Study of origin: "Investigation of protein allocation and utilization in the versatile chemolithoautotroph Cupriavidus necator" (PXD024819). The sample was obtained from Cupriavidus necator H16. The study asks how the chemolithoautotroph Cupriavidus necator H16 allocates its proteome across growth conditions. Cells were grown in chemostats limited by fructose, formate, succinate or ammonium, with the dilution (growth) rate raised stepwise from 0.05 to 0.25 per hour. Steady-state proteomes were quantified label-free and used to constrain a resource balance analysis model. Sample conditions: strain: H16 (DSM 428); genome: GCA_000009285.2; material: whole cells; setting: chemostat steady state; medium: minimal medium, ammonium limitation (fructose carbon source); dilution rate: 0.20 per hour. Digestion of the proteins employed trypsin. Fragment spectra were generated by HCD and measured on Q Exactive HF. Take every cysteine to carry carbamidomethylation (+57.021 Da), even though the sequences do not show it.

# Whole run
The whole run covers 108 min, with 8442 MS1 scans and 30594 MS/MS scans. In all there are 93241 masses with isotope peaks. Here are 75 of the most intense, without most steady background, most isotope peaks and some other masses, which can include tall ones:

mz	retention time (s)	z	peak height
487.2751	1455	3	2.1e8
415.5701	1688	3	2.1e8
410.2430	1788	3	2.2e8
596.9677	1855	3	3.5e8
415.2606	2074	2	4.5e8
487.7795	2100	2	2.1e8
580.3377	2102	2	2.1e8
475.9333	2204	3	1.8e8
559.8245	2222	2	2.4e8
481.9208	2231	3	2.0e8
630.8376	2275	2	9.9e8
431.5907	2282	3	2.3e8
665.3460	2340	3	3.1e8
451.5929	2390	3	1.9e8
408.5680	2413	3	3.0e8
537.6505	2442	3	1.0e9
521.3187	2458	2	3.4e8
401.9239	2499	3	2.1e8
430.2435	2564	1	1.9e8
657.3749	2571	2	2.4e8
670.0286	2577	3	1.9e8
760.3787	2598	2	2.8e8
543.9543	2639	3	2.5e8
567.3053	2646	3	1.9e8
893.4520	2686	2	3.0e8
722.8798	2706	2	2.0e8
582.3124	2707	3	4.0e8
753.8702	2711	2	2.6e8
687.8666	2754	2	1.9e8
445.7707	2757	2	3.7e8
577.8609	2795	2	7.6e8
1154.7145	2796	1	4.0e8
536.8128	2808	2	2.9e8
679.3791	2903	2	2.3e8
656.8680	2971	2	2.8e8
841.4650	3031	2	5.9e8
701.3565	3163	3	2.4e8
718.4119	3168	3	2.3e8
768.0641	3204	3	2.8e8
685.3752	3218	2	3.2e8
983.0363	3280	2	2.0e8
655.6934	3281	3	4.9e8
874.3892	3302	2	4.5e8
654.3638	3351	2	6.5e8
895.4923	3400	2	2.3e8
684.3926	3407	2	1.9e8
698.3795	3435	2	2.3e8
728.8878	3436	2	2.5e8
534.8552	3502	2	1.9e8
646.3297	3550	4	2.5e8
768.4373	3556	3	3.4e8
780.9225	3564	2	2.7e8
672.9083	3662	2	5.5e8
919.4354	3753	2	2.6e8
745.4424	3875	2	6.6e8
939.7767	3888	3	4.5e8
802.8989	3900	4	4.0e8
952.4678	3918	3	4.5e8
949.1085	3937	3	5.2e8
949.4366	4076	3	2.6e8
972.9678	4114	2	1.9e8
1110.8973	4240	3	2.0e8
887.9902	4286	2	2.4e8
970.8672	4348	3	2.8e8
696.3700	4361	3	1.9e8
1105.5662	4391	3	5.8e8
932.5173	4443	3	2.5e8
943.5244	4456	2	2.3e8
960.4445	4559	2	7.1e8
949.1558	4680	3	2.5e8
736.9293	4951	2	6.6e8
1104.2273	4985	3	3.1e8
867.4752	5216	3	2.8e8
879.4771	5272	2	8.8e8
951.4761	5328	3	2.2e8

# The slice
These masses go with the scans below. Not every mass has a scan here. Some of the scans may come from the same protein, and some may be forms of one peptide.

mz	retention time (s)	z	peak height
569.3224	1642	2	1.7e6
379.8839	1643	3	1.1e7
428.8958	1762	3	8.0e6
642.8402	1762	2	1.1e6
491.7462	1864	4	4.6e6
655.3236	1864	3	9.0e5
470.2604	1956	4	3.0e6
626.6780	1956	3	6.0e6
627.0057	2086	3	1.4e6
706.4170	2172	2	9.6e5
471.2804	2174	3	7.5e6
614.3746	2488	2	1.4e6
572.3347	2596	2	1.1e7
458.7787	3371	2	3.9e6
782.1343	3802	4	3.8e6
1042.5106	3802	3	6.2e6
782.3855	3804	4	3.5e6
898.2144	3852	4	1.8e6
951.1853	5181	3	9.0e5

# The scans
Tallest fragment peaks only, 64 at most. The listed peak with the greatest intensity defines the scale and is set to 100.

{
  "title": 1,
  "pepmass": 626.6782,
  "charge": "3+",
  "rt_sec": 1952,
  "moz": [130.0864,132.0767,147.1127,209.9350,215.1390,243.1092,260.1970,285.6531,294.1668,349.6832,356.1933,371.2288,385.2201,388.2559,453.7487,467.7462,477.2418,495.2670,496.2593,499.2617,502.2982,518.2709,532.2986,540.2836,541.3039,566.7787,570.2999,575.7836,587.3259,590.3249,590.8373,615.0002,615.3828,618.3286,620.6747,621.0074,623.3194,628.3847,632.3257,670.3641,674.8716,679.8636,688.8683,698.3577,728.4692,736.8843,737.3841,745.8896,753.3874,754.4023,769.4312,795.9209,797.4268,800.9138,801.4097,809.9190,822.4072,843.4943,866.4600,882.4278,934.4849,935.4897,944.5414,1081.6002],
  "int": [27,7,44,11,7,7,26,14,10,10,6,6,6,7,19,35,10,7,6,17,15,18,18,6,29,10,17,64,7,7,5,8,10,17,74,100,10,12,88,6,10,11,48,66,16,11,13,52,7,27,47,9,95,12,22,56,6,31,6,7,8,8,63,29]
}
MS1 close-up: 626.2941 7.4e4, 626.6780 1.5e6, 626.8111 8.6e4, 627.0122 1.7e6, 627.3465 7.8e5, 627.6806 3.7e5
Marked peaks: p-NH3+++ 621.0074, b7 797.4268, b11++ 632.3257, p-H2O+++ 620.6747, b6 698.3577, b10++ 575.7836, y8 944.5414, b14++ 809.9190, b13++ 745.8896, b12++ 688.8683, a7 769.4312, y1 147.1127, b8++ 467.7462, y7 843.4943, y9 1081.6002, y9++ 541.3039, y1-NH3 130.0864, y2 260.1970, b14-NH3++ 801.4097, y9-H2O++ 532.2986, b9++ 518.2709, b4 499.2617, b5 570.2999, y6 728.4692, y4 502.2982, b5++ 285.6531, b13-H2O++ 13C 737.3841, b14-H2O++ 800.9138, b12-H2O++ 679.8636, b13-H2O++ 736.8843, b10-H2O++ 566.7787, b6++ 349.6832, y5 615.3828, b11-H2O++ 623.3194, b8 13C 935.4897, b8 934.4849, internal NQ 243.1092, y3 388.2559, a6 670.3641, y3-NH3 371.2288, b3 385.2201, b15++ 866.4600, internal LNQ 356.1933, y10++ 590.8373
Proposed peptides:
#1 REVNAQVHTDLLNQLK	99%
Likely interfering peptide: ELQEYISTGGR (2+), giving y5 477.2418, y6 590.3249, y7 753.3874, y8 882.4278

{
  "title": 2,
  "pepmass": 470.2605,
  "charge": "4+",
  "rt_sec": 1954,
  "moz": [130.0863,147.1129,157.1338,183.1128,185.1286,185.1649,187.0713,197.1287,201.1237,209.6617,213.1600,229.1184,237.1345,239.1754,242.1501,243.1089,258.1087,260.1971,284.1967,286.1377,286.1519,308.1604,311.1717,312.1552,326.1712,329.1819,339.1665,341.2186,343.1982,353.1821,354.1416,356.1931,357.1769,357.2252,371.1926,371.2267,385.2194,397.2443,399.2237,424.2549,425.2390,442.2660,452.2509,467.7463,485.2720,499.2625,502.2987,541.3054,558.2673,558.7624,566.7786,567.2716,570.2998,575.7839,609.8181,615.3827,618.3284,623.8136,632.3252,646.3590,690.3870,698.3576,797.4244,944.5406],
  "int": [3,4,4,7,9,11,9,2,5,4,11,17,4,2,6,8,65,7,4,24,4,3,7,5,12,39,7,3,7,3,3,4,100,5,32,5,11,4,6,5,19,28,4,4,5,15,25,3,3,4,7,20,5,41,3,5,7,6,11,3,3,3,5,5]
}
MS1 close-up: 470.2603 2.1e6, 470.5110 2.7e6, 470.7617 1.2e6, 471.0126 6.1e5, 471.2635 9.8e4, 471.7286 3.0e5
Same neutral mass as scan 1, in a different charge state and at about the same time. Shared peaks include scan 1's b10++, b11++, y1, y2, y4, y5, y8 and y9++.
Marked peaks: b10++ 575.7839, y4 502.2987, b10-NH3++ 567.2716, b4 499.2625, b3 385.2194, b11++ 632.3252, b10-H2O++ 566.7786, y2 260.1971, b11-NH3++ 623.8136, y8 944.5406, y4-NH3 485.2720, y3-NH3 371.2267, b5 570.2998, b7 797.4244, a3 357.2252, y5 615.3827, b2 286.1519, y1 147.1129, b8++ 467.7463, internal LNQ 356.1931, internal LLN 341.2186, y1-NH3 130.0863, y11-NH3++ 646.3590, internal HTD 354.1416, b6 698.3576, y12++ 690.3870, y9++ 541.3054
Proposed peptides:
#1 REVNAQVHTDLLNQLK	99%

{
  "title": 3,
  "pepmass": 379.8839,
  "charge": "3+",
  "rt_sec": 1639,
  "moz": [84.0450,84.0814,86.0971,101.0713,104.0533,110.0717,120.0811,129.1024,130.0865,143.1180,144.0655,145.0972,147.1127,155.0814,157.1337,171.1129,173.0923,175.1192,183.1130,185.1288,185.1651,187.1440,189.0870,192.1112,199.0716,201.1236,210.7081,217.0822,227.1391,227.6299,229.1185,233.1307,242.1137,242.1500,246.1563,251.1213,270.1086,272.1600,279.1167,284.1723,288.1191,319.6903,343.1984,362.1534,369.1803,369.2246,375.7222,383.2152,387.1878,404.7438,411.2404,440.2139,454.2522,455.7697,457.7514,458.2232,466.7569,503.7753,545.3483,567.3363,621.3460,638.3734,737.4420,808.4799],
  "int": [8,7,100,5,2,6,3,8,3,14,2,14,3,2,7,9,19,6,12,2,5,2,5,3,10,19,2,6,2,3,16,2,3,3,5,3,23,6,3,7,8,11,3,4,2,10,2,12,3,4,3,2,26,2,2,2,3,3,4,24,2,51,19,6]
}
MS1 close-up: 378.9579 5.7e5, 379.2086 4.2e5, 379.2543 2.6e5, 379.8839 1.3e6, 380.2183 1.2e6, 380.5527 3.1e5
Marked peaks: immonium L/I 86.0971, y6 638.3734, y4 454.2522, y5 567.3363, internal DTA-H2O 270.1086, a2 201.1236, y7 737.4420, internal TA 173.0923, b2 229.1185, internal TA-CO 145.0972, internal AV-CO 143.1180, y3 383.2152, y6++ 319.6903, internal DT-H2O 199.0716, y7++ 369.2246, internal AV 171.1129, internal DTA 288.1191, y5++ 284.1723, internal AL-CO 157.1337, y8 808.4799, immonium H 110.0717, y1 175.1192, internal TAV 272.1600, internal DT 217.0822, y2 246.1563, internal DT-CO 189.0870, y8++ 404.7438, y4++ 227.6299, internal AVA 242.1500, y10-H2O++ 503.7753, y3++ 192.1112, internal TAVA 343.1984, internal DTAV 387.1878, y6-NH3 621.3460, internal TA-H2O 155.0814, internal AL 185.1288
Proposed peptides:
#1 LDTAVALAHAR	99%

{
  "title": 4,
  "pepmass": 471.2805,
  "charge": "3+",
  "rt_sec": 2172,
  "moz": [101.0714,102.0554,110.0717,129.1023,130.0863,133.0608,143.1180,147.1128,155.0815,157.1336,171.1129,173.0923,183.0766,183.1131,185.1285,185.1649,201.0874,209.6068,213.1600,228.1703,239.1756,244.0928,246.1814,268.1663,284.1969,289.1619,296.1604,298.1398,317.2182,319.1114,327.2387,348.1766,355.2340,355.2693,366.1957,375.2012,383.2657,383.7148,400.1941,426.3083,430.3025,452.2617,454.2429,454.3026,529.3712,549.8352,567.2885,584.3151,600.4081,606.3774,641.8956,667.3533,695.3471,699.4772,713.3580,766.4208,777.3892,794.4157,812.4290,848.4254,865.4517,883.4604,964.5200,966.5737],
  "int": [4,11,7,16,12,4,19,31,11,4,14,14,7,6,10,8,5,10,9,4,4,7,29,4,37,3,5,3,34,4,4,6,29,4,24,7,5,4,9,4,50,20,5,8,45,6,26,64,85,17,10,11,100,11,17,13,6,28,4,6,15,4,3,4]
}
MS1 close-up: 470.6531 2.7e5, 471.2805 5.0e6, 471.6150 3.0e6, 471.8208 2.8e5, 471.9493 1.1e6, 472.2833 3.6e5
Marked peaks: b6-H2O 695.3471, y6 600.4081, y4 430.3025, y5 529.3712, internal AVL 284.1969, y3 317.2182, y1 147.1128, internal AVLA 355.2340, y2 246.1814, b7-H2O 794.4157, b5-H2O 567.2885, b4-H2O 452.2617, internal VA-CO 143.1180, y11++ 606.3774, b6 713.3580, y1-H2O 129.1023, b8-H2O 865.4517, internal VA 171.1129, a2 173.0923, y1-NH3 130.0863, y7 699.4772, a1 102.0554, internal AL 185.1285, y12++ 641.8956, internal VL 213.1600, internal RDQ 400.1941, internal VL-CO 185.1649, internal DQ 244.0928, b2-H2O 183.0766, y10++ 549.8352, b6-H2O++ 348.1766, internal VAVL 383.2657, b3-H2O 296.1604, b2 201.0874, immonium Q 101.0714, b8 883.4604, b7 812.4290, internal AL-CO 157.1336, y2-H2O 228.1703, b9-H2O 964.5200
Proposed peptides:
#1 EALRDQVAVLAVK	99%

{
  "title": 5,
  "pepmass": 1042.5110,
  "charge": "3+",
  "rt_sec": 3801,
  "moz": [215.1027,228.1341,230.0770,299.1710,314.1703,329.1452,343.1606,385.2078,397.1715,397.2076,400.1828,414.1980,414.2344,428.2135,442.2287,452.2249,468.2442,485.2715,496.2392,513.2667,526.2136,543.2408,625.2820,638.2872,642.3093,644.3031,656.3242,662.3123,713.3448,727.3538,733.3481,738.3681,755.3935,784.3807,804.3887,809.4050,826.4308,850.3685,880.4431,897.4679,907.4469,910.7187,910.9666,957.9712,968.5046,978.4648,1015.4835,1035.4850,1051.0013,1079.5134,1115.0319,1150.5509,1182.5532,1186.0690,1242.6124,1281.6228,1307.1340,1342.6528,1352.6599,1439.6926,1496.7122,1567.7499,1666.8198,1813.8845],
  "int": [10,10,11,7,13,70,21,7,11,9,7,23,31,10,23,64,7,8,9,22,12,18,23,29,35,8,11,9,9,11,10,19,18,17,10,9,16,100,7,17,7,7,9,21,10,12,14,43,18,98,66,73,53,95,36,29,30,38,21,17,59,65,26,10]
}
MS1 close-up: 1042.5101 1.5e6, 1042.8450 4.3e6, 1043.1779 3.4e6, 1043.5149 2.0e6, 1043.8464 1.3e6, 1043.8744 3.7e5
Marked peaks: y8 850.3685, y22++ 1079.5134, y25++ 1186.0690, y24++ 1150.5509, b3 329.1452, y23++ 1115.0319, y16 1567.7499, y4 452.2249, y15 1496.7122, y11 1182.5532, y10 1035.4850, y28++ 1342.6528, y26++ 1242.6124, b6 642.3093, a4 414.2344, y27++ 1307.1340, y6 638.2872, y12 1281.6228, y17 1666.8198, b4 442.2287, internal DNIA 414.1980, b6-NH3 625.2820, b5 513.2667, y13 1352.6599, y19++ 957.9712, internal DNI 343.1606, b7-NH3 738.3681, y21++ 1051.0013, b7 755.3935, y16++ 784.3807, y14 1439.6926, b9 897.4679, b8 826.4308, y20++ 1015.4835, internal IAE 314.1703, y9 978.4648, internal DN 230.0770, internal NI 228.1341, internal NIAE 428.2135, b2 215.1027, y18 1813.8845, b10 968.5046, b8-NH3 809.4050, b5-NH3 496.2392, a5 485.2715, y18++ 907.4469, b9-NH3 880.4431, internal NIA 299.1710, internal AEIA 385.2078
Proposed peptides:
#1 VDNIAEIAAAGADTFVAGSAVFGKPDADGGYR	99%

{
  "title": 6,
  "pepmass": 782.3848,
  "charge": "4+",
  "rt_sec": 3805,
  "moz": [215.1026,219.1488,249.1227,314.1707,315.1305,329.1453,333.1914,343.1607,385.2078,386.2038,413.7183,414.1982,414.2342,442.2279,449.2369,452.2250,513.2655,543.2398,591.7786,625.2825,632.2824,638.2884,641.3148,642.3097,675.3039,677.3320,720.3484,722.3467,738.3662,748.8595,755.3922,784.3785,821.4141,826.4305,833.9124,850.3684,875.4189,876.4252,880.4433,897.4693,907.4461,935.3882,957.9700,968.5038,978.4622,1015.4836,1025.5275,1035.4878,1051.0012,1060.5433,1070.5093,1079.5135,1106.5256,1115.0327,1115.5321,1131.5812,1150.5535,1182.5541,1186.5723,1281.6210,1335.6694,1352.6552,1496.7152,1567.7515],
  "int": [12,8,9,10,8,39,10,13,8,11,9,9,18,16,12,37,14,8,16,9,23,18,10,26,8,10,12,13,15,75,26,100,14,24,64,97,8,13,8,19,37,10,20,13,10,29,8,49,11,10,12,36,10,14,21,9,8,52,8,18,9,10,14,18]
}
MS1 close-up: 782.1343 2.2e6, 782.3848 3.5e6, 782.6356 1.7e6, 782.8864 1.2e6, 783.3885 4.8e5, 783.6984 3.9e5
Marked peaks: y16++ 784.3785, y8 850.3684, y15++ 748.8595, y17++ 833.9124, y11 1182.5541, y10 1035.4878, b3 329.1453, y4 452.2250, y18++ 907.4461, y22++ 1079.5135, y20++ 1015.4836, b6 642.3097, b7 755.3922, b8 826.4305, y23++ 13C 1115.5321, y19++ 957.9700, b9 897.4693, y12 1281.6210, y6 638.2884, a4 414.2342, y16 1567.7515, y11++ 591.7786, b4 442.2279, b7-NH3 738.3662, b5 513.2655, y23++ 1115.0327, y15 1496.7152, b10 968.5038, internal DNI 343.1607, b2 215.1026, y14++ 720.3484, y22-H2O++ 1070.5093, y21++ 1051.0012, y9 978.4622, internal FGK 333.1914, y23-NH3++ 1106.5256, y12++ 641.3148, internal IAE 314.1707, y13 1352.6552, internal TF 249.1227, b6-NH3 625.2825, internal DNIA 414.1982, y24++ 1150.5535, b9-NH3 880.4433, b11 1025.5275, internal AEIA 385.2078, internal AGAD 315.1305
Proposed peptides:
#1 VDNIAEIAAAGADTFVAGSAVFGKPDADGGYR isolated at M+1	99%

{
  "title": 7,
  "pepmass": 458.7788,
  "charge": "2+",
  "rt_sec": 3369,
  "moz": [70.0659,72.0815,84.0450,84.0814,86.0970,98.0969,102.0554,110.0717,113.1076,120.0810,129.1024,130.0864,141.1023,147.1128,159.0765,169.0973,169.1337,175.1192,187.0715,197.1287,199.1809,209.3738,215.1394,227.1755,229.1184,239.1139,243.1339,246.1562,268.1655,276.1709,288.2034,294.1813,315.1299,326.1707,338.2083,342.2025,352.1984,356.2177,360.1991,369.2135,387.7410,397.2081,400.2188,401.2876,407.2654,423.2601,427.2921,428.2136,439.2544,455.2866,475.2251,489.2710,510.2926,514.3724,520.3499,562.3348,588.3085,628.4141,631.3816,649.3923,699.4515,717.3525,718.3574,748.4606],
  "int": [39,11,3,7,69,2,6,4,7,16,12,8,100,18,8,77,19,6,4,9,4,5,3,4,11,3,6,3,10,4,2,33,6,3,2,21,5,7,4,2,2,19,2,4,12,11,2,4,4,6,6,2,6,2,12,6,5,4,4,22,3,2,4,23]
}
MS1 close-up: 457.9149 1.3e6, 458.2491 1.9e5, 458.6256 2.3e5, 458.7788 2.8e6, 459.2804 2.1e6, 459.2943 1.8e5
Marked peaks: no assignments
Proposed peptides: no peptide assigned
Part of the spectrum fits: HTLPILANLLIR (3+), giving y1 175.1192, b2 239.1139, y2 288.2034, b3 352.1984, y3 401.2876, y4 514.3724, b5 562.3348, y5 628.4141, y6 699.4515

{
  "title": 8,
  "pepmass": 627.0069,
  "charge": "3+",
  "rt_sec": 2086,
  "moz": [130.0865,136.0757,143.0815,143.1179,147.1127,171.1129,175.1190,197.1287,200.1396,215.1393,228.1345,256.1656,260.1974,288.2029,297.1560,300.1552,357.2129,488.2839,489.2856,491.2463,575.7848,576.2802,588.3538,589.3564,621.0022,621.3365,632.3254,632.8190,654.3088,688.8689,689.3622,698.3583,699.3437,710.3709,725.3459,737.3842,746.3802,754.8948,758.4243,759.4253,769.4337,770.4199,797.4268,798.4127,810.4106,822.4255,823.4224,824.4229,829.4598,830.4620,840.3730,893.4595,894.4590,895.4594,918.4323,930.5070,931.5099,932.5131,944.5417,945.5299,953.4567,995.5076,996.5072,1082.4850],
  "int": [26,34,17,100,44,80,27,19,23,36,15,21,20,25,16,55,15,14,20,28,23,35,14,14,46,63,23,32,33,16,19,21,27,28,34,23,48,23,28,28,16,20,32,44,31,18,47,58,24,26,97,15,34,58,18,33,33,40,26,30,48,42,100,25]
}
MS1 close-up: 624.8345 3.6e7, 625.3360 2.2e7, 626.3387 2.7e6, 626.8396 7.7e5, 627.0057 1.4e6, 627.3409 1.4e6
Compared with scan 2, this peptide measures about 0.99 Da heavier. The peaks in common include that scan's y1, y2 and y8. Moved by the same mass, divided by the ion's charge: that scan's b6 to 699.3437, b7 to 798.4127, b10++ to 576.2802, b11++ to 632.8190.
Marked peaks: p-NH3+++ 621.3365, b13++ 746.3802, p-H2O+++ 621.0022, b7 798.4127, y1 147.1127, b10++ 576.2802, y14++ 797.4268, b11++ 632.8190, b14++ 810.4106, b6 699.3437, y8 944.5417, y1-NH3 130.0865, b13-H2O++ 737.3842, a7 770.4199, y2 260.1974, b12++ 689.3622
Proposed peptides:
#1 REVN[Deamidated]AQVHTDLLNQLK	80%
#2 REVNAQ[Deamidated]VHTDLLNQLK	10%
#3 REVNAQVHTDLLN[Deamidated]QLK	10%
Same sequence; the site is what is uncertain.

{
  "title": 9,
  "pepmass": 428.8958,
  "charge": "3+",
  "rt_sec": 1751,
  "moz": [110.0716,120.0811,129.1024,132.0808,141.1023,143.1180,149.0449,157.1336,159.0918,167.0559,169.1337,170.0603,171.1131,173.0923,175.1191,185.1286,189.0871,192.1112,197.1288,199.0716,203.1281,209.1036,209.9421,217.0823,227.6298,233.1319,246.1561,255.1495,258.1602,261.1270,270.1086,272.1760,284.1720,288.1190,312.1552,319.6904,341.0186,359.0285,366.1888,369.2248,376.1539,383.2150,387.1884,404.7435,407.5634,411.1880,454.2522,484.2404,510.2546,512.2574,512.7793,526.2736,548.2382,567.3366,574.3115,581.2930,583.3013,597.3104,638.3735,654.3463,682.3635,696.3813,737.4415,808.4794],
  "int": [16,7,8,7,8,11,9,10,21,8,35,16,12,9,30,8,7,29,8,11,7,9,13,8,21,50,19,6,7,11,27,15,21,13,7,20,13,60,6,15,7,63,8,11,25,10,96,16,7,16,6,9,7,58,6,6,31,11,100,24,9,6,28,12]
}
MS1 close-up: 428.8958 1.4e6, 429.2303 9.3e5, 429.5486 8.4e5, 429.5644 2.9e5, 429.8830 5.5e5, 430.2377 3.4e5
Against scan 3, the neutral mass is about 147.04 Da heavier. Shared peaks include that scan's y5, y5++, y6, y6++, y7, y7++, y8 and y8++. Shifted by that mass: scan 3's b2 to 376.1539 (b3 here).
Marked peaks: y6 638.3735, y4 454.2522, y3 383.2150, y5 567.3366, a2 233.1319, y1 175.1191, y3++ 192.1112, y7 737.4415, internal DTA-H2O 270.1086, p-CH4SO+++ 407.5634, b7-CH4SO 654.3463, y5++ 284.1720, y4++ 227.6298, y6++ 319.6904, y2 246.1561, b5-CH4SO 484.2404, immonium H 110.0716, y7++ 369.2248, internal DTA 288.1190, y8 808.4794, internal AV 171.1131, b2 261.1270, internal DT-H2O 199.0716, internal AV-CO 143.1180, y8++ 404.7435, internal AL-CO 157.1336, internal TA 173.0923, internal AH 209.1036, internal DT 217.0823, internal AL 185.1286, internal DTAV 387.1884, b2-CH4SO 197.1288, b5 548.2382, internal DT-CO 189.0871, b3-CH4SO 312.1552, b3 376.1539, y10++ 512.7793, y3-NH3 366.1888
Proposed peptides:
#1 M[Oxidation]LDTAVALAHAR	99%

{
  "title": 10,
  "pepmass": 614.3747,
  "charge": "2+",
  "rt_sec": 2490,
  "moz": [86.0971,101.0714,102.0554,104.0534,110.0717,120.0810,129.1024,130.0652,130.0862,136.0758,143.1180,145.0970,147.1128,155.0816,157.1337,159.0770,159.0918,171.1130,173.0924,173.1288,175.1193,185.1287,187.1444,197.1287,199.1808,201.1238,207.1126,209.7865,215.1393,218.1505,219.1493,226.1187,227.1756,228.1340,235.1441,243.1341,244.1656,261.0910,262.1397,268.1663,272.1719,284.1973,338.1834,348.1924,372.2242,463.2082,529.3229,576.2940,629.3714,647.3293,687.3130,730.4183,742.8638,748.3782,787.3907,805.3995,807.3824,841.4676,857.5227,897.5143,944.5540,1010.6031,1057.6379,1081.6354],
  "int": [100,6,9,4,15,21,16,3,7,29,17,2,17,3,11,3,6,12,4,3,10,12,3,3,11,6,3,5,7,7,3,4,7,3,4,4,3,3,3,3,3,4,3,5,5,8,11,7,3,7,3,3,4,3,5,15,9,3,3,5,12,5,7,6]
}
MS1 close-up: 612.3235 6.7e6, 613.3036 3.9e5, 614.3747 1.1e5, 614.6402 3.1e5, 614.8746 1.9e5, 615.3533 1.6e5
Marked peaks: immonium L/I 86.0971, a2 143.1180, y1 147.1128, y1-H2O 129.1024, y9 944.5540, b2 171.1130, internal AL 185.1287, internal II-CO 199.1808, internal AL-CO 157.1337, y10++ 529.3229, immonium E 102.0554, y1-NH3 130.0862, y10 1057.6379, y2 218.1505, internal EL-CO 215.1393, internal II 227.1756, y2-NH3 201.1238, b11 1081.6354, b9 897.5143, b10 1010.6031, internal EL 243.1341, b3 284.1973, y8 857.5227, internal SA 159.0770
Proposed peptides:
#1 GIISALRGELAK	99%

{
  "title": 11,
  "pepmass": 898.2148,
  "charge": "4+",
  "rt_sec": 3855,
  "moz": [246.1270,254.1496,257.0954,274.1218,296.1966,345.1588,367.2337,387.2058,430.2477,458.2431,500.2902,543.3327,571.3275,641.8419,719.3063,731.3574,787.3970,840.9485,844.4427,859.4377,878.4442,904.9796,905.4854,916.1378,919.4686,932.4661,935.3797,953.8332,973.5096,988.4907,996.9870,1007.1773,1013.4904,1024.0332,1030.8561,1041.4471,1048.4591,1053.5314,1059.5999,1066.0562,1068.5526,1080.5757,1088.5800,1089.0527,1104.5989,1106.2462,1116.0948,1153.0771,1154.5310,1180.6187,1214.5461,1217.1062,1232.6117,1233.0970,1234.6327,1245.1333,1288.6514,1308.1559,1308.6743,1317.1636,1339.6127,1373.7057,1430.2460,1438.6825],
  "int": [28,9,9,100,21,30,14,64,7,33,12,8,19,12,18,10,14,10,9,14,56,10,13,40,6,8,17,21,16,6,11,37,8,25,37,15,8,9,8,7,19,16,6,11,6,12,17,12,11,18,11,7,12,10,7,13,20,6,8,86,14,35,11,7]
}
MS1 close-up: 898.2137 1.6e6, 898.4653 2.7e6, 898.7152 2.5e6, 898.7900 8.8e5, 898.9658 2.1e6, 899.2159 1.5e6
Marked peaks: b2 274.1218, y24++ 1317.1636, b3 387.2058, y24+++ 878.4442, y25+++ 916.1378, y28+++ 1030.8561, y27+++ 1007.1773, y25++ 1373.7057, internal CILA 458.2431, internal LAC 345.1588, a2 246.1270, y18++ 1024.0332, y26+++ 953.8332, y23++ 1288.6514, y29+++ 1068.5526, b5 571.3275, y21++ 1180.6187, y20++ 1116.0948, y19++ 1080.5757, y17++ 973.5096, y7 787.3970, y23+++ 859.4377, y22++ 1245.1333, y16++ 13C 905.4854, y11++ 641.8419, b4 500.2902, y30+++ 1106.2462, y26++ 1430.2460, y16++ 904.9796, y15++ 840.9485, b6 731.3574, b7 844.4427, y9 1013.4904, a5 543.3327, y24-H2O++ 1308.1559
Proposed peptides:
#1 LCILACLIGSEEALTHQAVIDRLPEPGETIDR	99%

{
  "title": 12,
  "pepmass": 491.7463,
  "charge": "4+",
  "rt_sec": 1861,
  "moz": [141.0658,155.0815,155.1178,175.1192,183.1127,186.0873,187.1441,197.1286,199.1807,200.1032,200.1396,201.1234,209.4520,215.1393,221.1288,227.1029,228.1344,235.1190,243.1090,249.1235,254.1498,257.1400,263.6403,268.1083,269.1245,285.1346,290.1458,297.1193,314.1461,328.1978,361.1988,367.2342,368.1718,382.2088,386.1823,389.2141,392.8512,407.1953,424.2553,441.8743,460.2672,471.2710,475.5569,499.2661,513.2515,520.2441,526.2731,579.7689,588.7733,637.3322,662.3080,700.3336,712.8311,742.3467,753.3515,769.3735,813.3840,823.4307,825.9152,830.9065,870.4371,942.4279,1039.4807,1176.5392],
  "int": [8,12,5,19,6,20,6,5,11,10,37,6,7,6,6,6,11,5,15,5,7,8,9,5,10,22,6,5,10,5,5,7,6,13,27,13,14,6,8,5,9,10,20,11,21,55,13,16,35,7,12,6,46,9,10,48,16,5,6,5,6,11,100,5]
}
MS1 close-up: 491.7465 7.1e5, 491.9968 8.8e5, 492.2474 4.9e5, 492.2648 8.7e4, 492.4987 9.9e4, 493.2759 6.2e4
Marked peaks: y9 1039.4807, y9++ 520.2441, y13++ 769.3735, y12++ 712.8311, internal NI-CO 200.1396, y10++ 588.7733, internal TFH 386.1823, internal FH 285.1346, y13+++ 513.2515, internal AN 186.0873, y12+++ 475.5569, y1 175.1192, y7 813.3840, y10-H2O++ 579.7689, internal GAN 243.1090, y10+++ 392.8512, y4 526.2731, y3 389.2141, y11++ 662.3080, y8 942.4279, internal ITFH 499.2661, internal NI 228.1344, b3 200.1032, b4 314.1461, y6 742.3467, y4++ 263.6403, internal FH-CO 257.1400, internal PE 227.1029, y7++ 407.1953, internal IT-CO 187.1441, internal TF-CO 221.1288, internal TFH-H2O 368.1718, y14++ 825.9152, y2 290.1458, internal IT 215.1393, y11+++ 441.8743, internal IT-H2O 197.1286, internal HP 235.1190, b4-NH3 297.1193, y10 1176.5392, internal TF 249.1235
Proposed peptides:
#1 AGANIITFHPEASEHVDR	99%

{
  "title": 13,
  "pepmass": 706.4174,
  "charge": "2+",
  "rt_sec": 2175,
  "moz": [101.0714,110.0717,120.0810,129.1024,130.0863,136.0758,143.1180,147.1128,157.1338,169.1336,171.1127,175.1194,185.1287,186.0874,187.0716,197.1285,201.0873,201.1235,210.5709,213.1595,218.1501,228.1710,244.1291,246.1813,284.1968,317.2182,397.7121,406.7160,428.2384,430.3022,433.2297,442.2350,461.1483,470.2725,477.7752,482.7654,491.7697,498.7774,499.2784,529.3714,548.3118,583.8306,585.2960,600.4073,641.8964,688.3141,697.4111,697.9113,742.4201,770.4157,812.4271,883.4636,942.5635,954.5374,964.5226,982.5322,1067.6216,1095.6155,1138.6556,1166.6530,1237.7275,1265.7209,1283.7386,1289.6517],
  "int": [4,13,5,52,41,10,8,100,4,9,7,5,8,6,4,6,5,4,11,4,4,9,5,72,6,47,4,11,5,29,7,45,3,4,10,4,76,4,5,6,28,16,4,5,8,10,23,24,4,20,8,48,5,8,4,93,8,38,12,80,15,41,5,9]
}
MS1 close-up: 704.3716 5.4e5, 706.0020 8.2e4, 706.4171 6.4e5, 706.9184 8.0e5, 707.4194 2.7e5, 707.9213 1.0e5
Same neutral mass as scan 4, in a different charge state and at about the same time. Shared peaks include scan 4's b8, y1, y2, y3, y4, y5, y6 and y12++.
Marked peaks: y1 147.1128, b9 982.5322, b11 1166.6530, b9++ 491.7697, y2 246.1813, y1-H2O 129.1024, b8 883.4636, y3 317.2182, b8++ 442.2350, y1-NH3 130.0863, b12 1265.7209, b10 1095.6155, y4 430.3022, b10++ 548.3118, p-H2O++ 13C 697.9113, p-H2O++ 697.4111, b11++ 583.8306, a12 1237.7275, a11 1138.6556, b7++ 406.7160, y2-H2O 228.1710, internal VA-CO 143.1180, b7 812.4271, a9 954.5374, a10 1067.6216, y12++ 641.8964, internal AL 185.1287, b8-H2O++ 433.2297, internal VA 171.1127, internal AVL 284.1968, y5 529.3714, y9 942.5635, y6 600.4073, b2 201.0873, immonium Q 101.0714, b9-H2O 964.5226, b4 470.2725, internal VL 213.1595, b7-H2O++ 397.7121, internal AL-CO 157.1338, b9-H2O++ 482.7654, b5 585.2960
Proposed peptides:
#1 EALRDQVAVLAVK	99%

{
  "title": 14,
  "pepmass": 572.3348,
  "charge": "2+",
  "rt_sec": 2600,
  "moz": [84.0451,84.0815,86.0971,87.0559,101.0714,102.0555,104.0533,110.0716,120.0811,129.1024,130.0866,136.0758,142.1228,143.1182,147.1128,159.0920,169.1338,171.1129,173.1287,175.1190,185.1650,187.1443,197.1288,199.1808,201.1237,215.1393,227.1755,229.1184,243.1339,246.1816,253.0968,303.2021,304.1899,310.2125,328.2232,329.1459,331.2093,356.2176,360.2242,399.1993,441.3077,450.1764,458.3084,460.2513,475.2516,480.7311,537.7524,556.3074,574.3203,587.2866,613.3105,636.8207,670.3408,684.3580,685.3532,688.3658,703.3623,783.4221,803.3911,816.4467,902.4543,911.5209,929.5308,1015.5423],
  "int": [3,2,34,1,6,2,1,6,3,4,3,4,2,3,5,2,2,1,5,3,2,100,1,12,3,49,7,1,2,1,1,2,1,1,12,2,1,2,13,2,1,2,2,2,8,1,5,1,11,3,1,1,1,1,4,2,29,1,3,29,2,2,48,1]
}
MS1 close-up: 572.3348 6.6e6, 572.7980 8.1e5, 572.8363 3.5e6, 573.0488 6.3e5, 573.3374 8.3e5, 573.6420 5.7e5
Marked peaks: a2 187.1443, b2 215.1393, y9 929.5308, immonium L/I 86.0971, y7 703.3623, y8 816.4467, y4 360.2242, b3 328.2232, internal IL-CO 199.1808, y6 574.3203, y5 475.2516, internal IL 227.1755, y1 147.1128, y7-H2O 685.3532, y1-H2O 129.1024, immonium E-H2O 84.0451, y1-NH3 130.0866, internal EV-CO 201.1237, internal LLE 356.2176, internal LE 243.1339, immonium E 102.0555, immonium K-NH3 84.0815, internal VDGG 329.1459, y3 303.2021, y9-H2O 911.5209, b2-H2O 197.1288, b3-H2O 310.2125, y6-H2O 556.3074, y2 246.1816, internal EV 229.1184, b4 441.3077
Proposed peptides:
#1 TILLEVDGGVK	99%

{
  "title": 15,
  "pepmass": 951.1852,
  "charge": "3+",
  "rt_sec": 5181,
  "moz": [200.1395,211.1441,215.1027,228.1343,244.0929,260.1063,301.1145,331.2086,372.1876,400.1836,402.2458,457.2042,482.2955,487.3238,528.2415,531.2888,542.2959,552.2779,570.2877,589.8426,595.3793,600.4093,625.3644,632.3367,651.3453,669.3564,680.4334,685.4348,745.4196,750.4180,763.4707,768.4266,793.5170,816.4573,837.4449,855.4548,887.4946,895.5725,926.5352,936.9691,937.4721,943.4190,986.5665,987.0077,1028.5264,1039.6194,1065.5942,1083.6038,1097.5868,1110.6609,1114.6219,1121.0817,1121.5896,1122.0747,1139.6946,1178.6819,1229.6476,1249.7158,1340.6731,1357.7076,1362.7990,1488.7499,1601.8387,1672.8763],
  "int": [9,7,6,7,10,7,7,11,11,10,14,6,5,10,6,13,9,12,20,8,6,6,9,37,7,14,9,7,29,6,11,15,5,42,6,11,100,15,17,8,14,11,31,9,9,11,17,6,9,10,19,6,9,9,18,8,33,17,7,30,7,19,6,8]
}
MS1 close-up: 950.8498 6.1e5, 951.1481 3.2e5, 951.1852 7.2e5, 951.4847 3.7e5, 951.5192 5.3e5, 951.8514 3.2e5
Marked peaks: y9 887.4946, y8 816.4573, y6 632.3367, y12 1229.6476, y10 986.5665, y13 1357.7076, y7 745.4196, b7 570.2877, y11 1114.6219, y14 1488.7499, b12 1065.5942, b14 1249.7158, b9 768.4266, b8 669.3564, y4 402.2458, y5 531.2888, b7-H2O 552.2779, b10 855.4548, a5 372.1876, y3 331.2086, b3 244.0929, b5 400.1836, a7 542.2959, y11-NH3 1097.5868, internal QV-CO 200.1395, b13 1178.6819, y16 1672.8763, internal PL 211.1441, internal QV 228.1343, b8-H2O 651.3453, b15 1362.7990, y13-NH3 1340.6731, b4 301.1145, internal MQ 260.1063, b10-H2O 837.4449, b9-H2O 750.4180, y15 1601.8387, b6 457.2042
Proposed peptides:
#1 AGDGVGIVVSPLIALMQDQVAALTEAGVR isolated at M+1	99%

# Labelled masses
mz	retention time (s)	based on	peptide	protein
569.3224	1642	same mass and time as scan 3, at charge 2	LDTAVALAHAR	cbbGC (or a close relative)
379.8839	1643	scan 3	LDTAVALAHAR	cbbGC (or a close relative)
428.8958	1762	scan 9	M[Oxidation]LDTAVALAHAR	cbbGC (or a close relative)
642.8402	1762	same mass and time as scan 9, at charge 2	M[Oxidation]LDTAVALAHAR	cbbGC (or a close relative)
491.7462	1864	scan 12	AGANIITFHPEASEHVDR	rpe
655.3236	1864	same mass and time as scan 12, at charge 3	AGANIITFHPEASEHVDR	rpe
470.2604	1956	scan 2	REVNAQVHTDLLNQLK	atpF
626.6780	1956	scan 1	REVNAQVHTDLLNQLK	atpF
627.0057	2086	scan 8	REVN[Deamidated]AQVHTDLLNQLK (site uncertain)	atpF
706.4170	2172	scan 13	EALRDQVAVLAVK	atpF
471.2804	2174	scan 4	EALRDQVAVLAVK	atpF
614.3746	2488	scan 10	GIISALRGELAK	rpe
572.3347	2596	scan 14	TILLEVDGGVK	rpe
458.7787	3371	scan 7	unknown	-
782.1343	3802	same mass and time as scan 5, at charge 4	VDNIAEIAAAGADTFVAGSAVFGKPDADGGYR	rpe
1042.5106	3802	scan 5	VDNIAEIAAAGADTFVAGSAVFGKPDADGGYR	rpe
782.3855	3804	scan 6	VDNIAEIAAAGADTFVAGSAVFGKPDADGGYR isolated at M+1	rpe
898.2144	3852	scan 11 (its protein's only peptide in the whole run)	LCILACLIGSEEALTHQAVIDRLPEPGETIDR	Transcriptional regulator, Fur-family (Q0KF73) (rests on one peptide)
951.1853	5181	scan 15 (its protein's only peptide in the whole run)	AGDGVGIVVSPLIALMQDQVAALTEAGVR isolated at M+1	DNA helicase RecQ (Q0K608) (rests on one peptide)

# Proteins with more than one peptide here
- Scans 1, 2, 4, 8 and 13: 2 peptides of ATP synthase subunit b (atpF, Q0K5M3). These scans cover residues 118-130 and 138-153 of its 156 residues.
- Scans 3 and 9: 2 peptides of Glyceraldehyde-3-phosphate dehydrogenase, chromosomal (cbbGC, P50321). These scans cover residues 325-336 of its 336 residues. Each could also come from a close relative.
- Scans 5, 6, 10, 12 and 14: 4 peptides of Ribulose-phosphate 3-epimerase (rpe, Q0K6I5). These scans cover residues 85-102 and 176-230 of its 233 residues.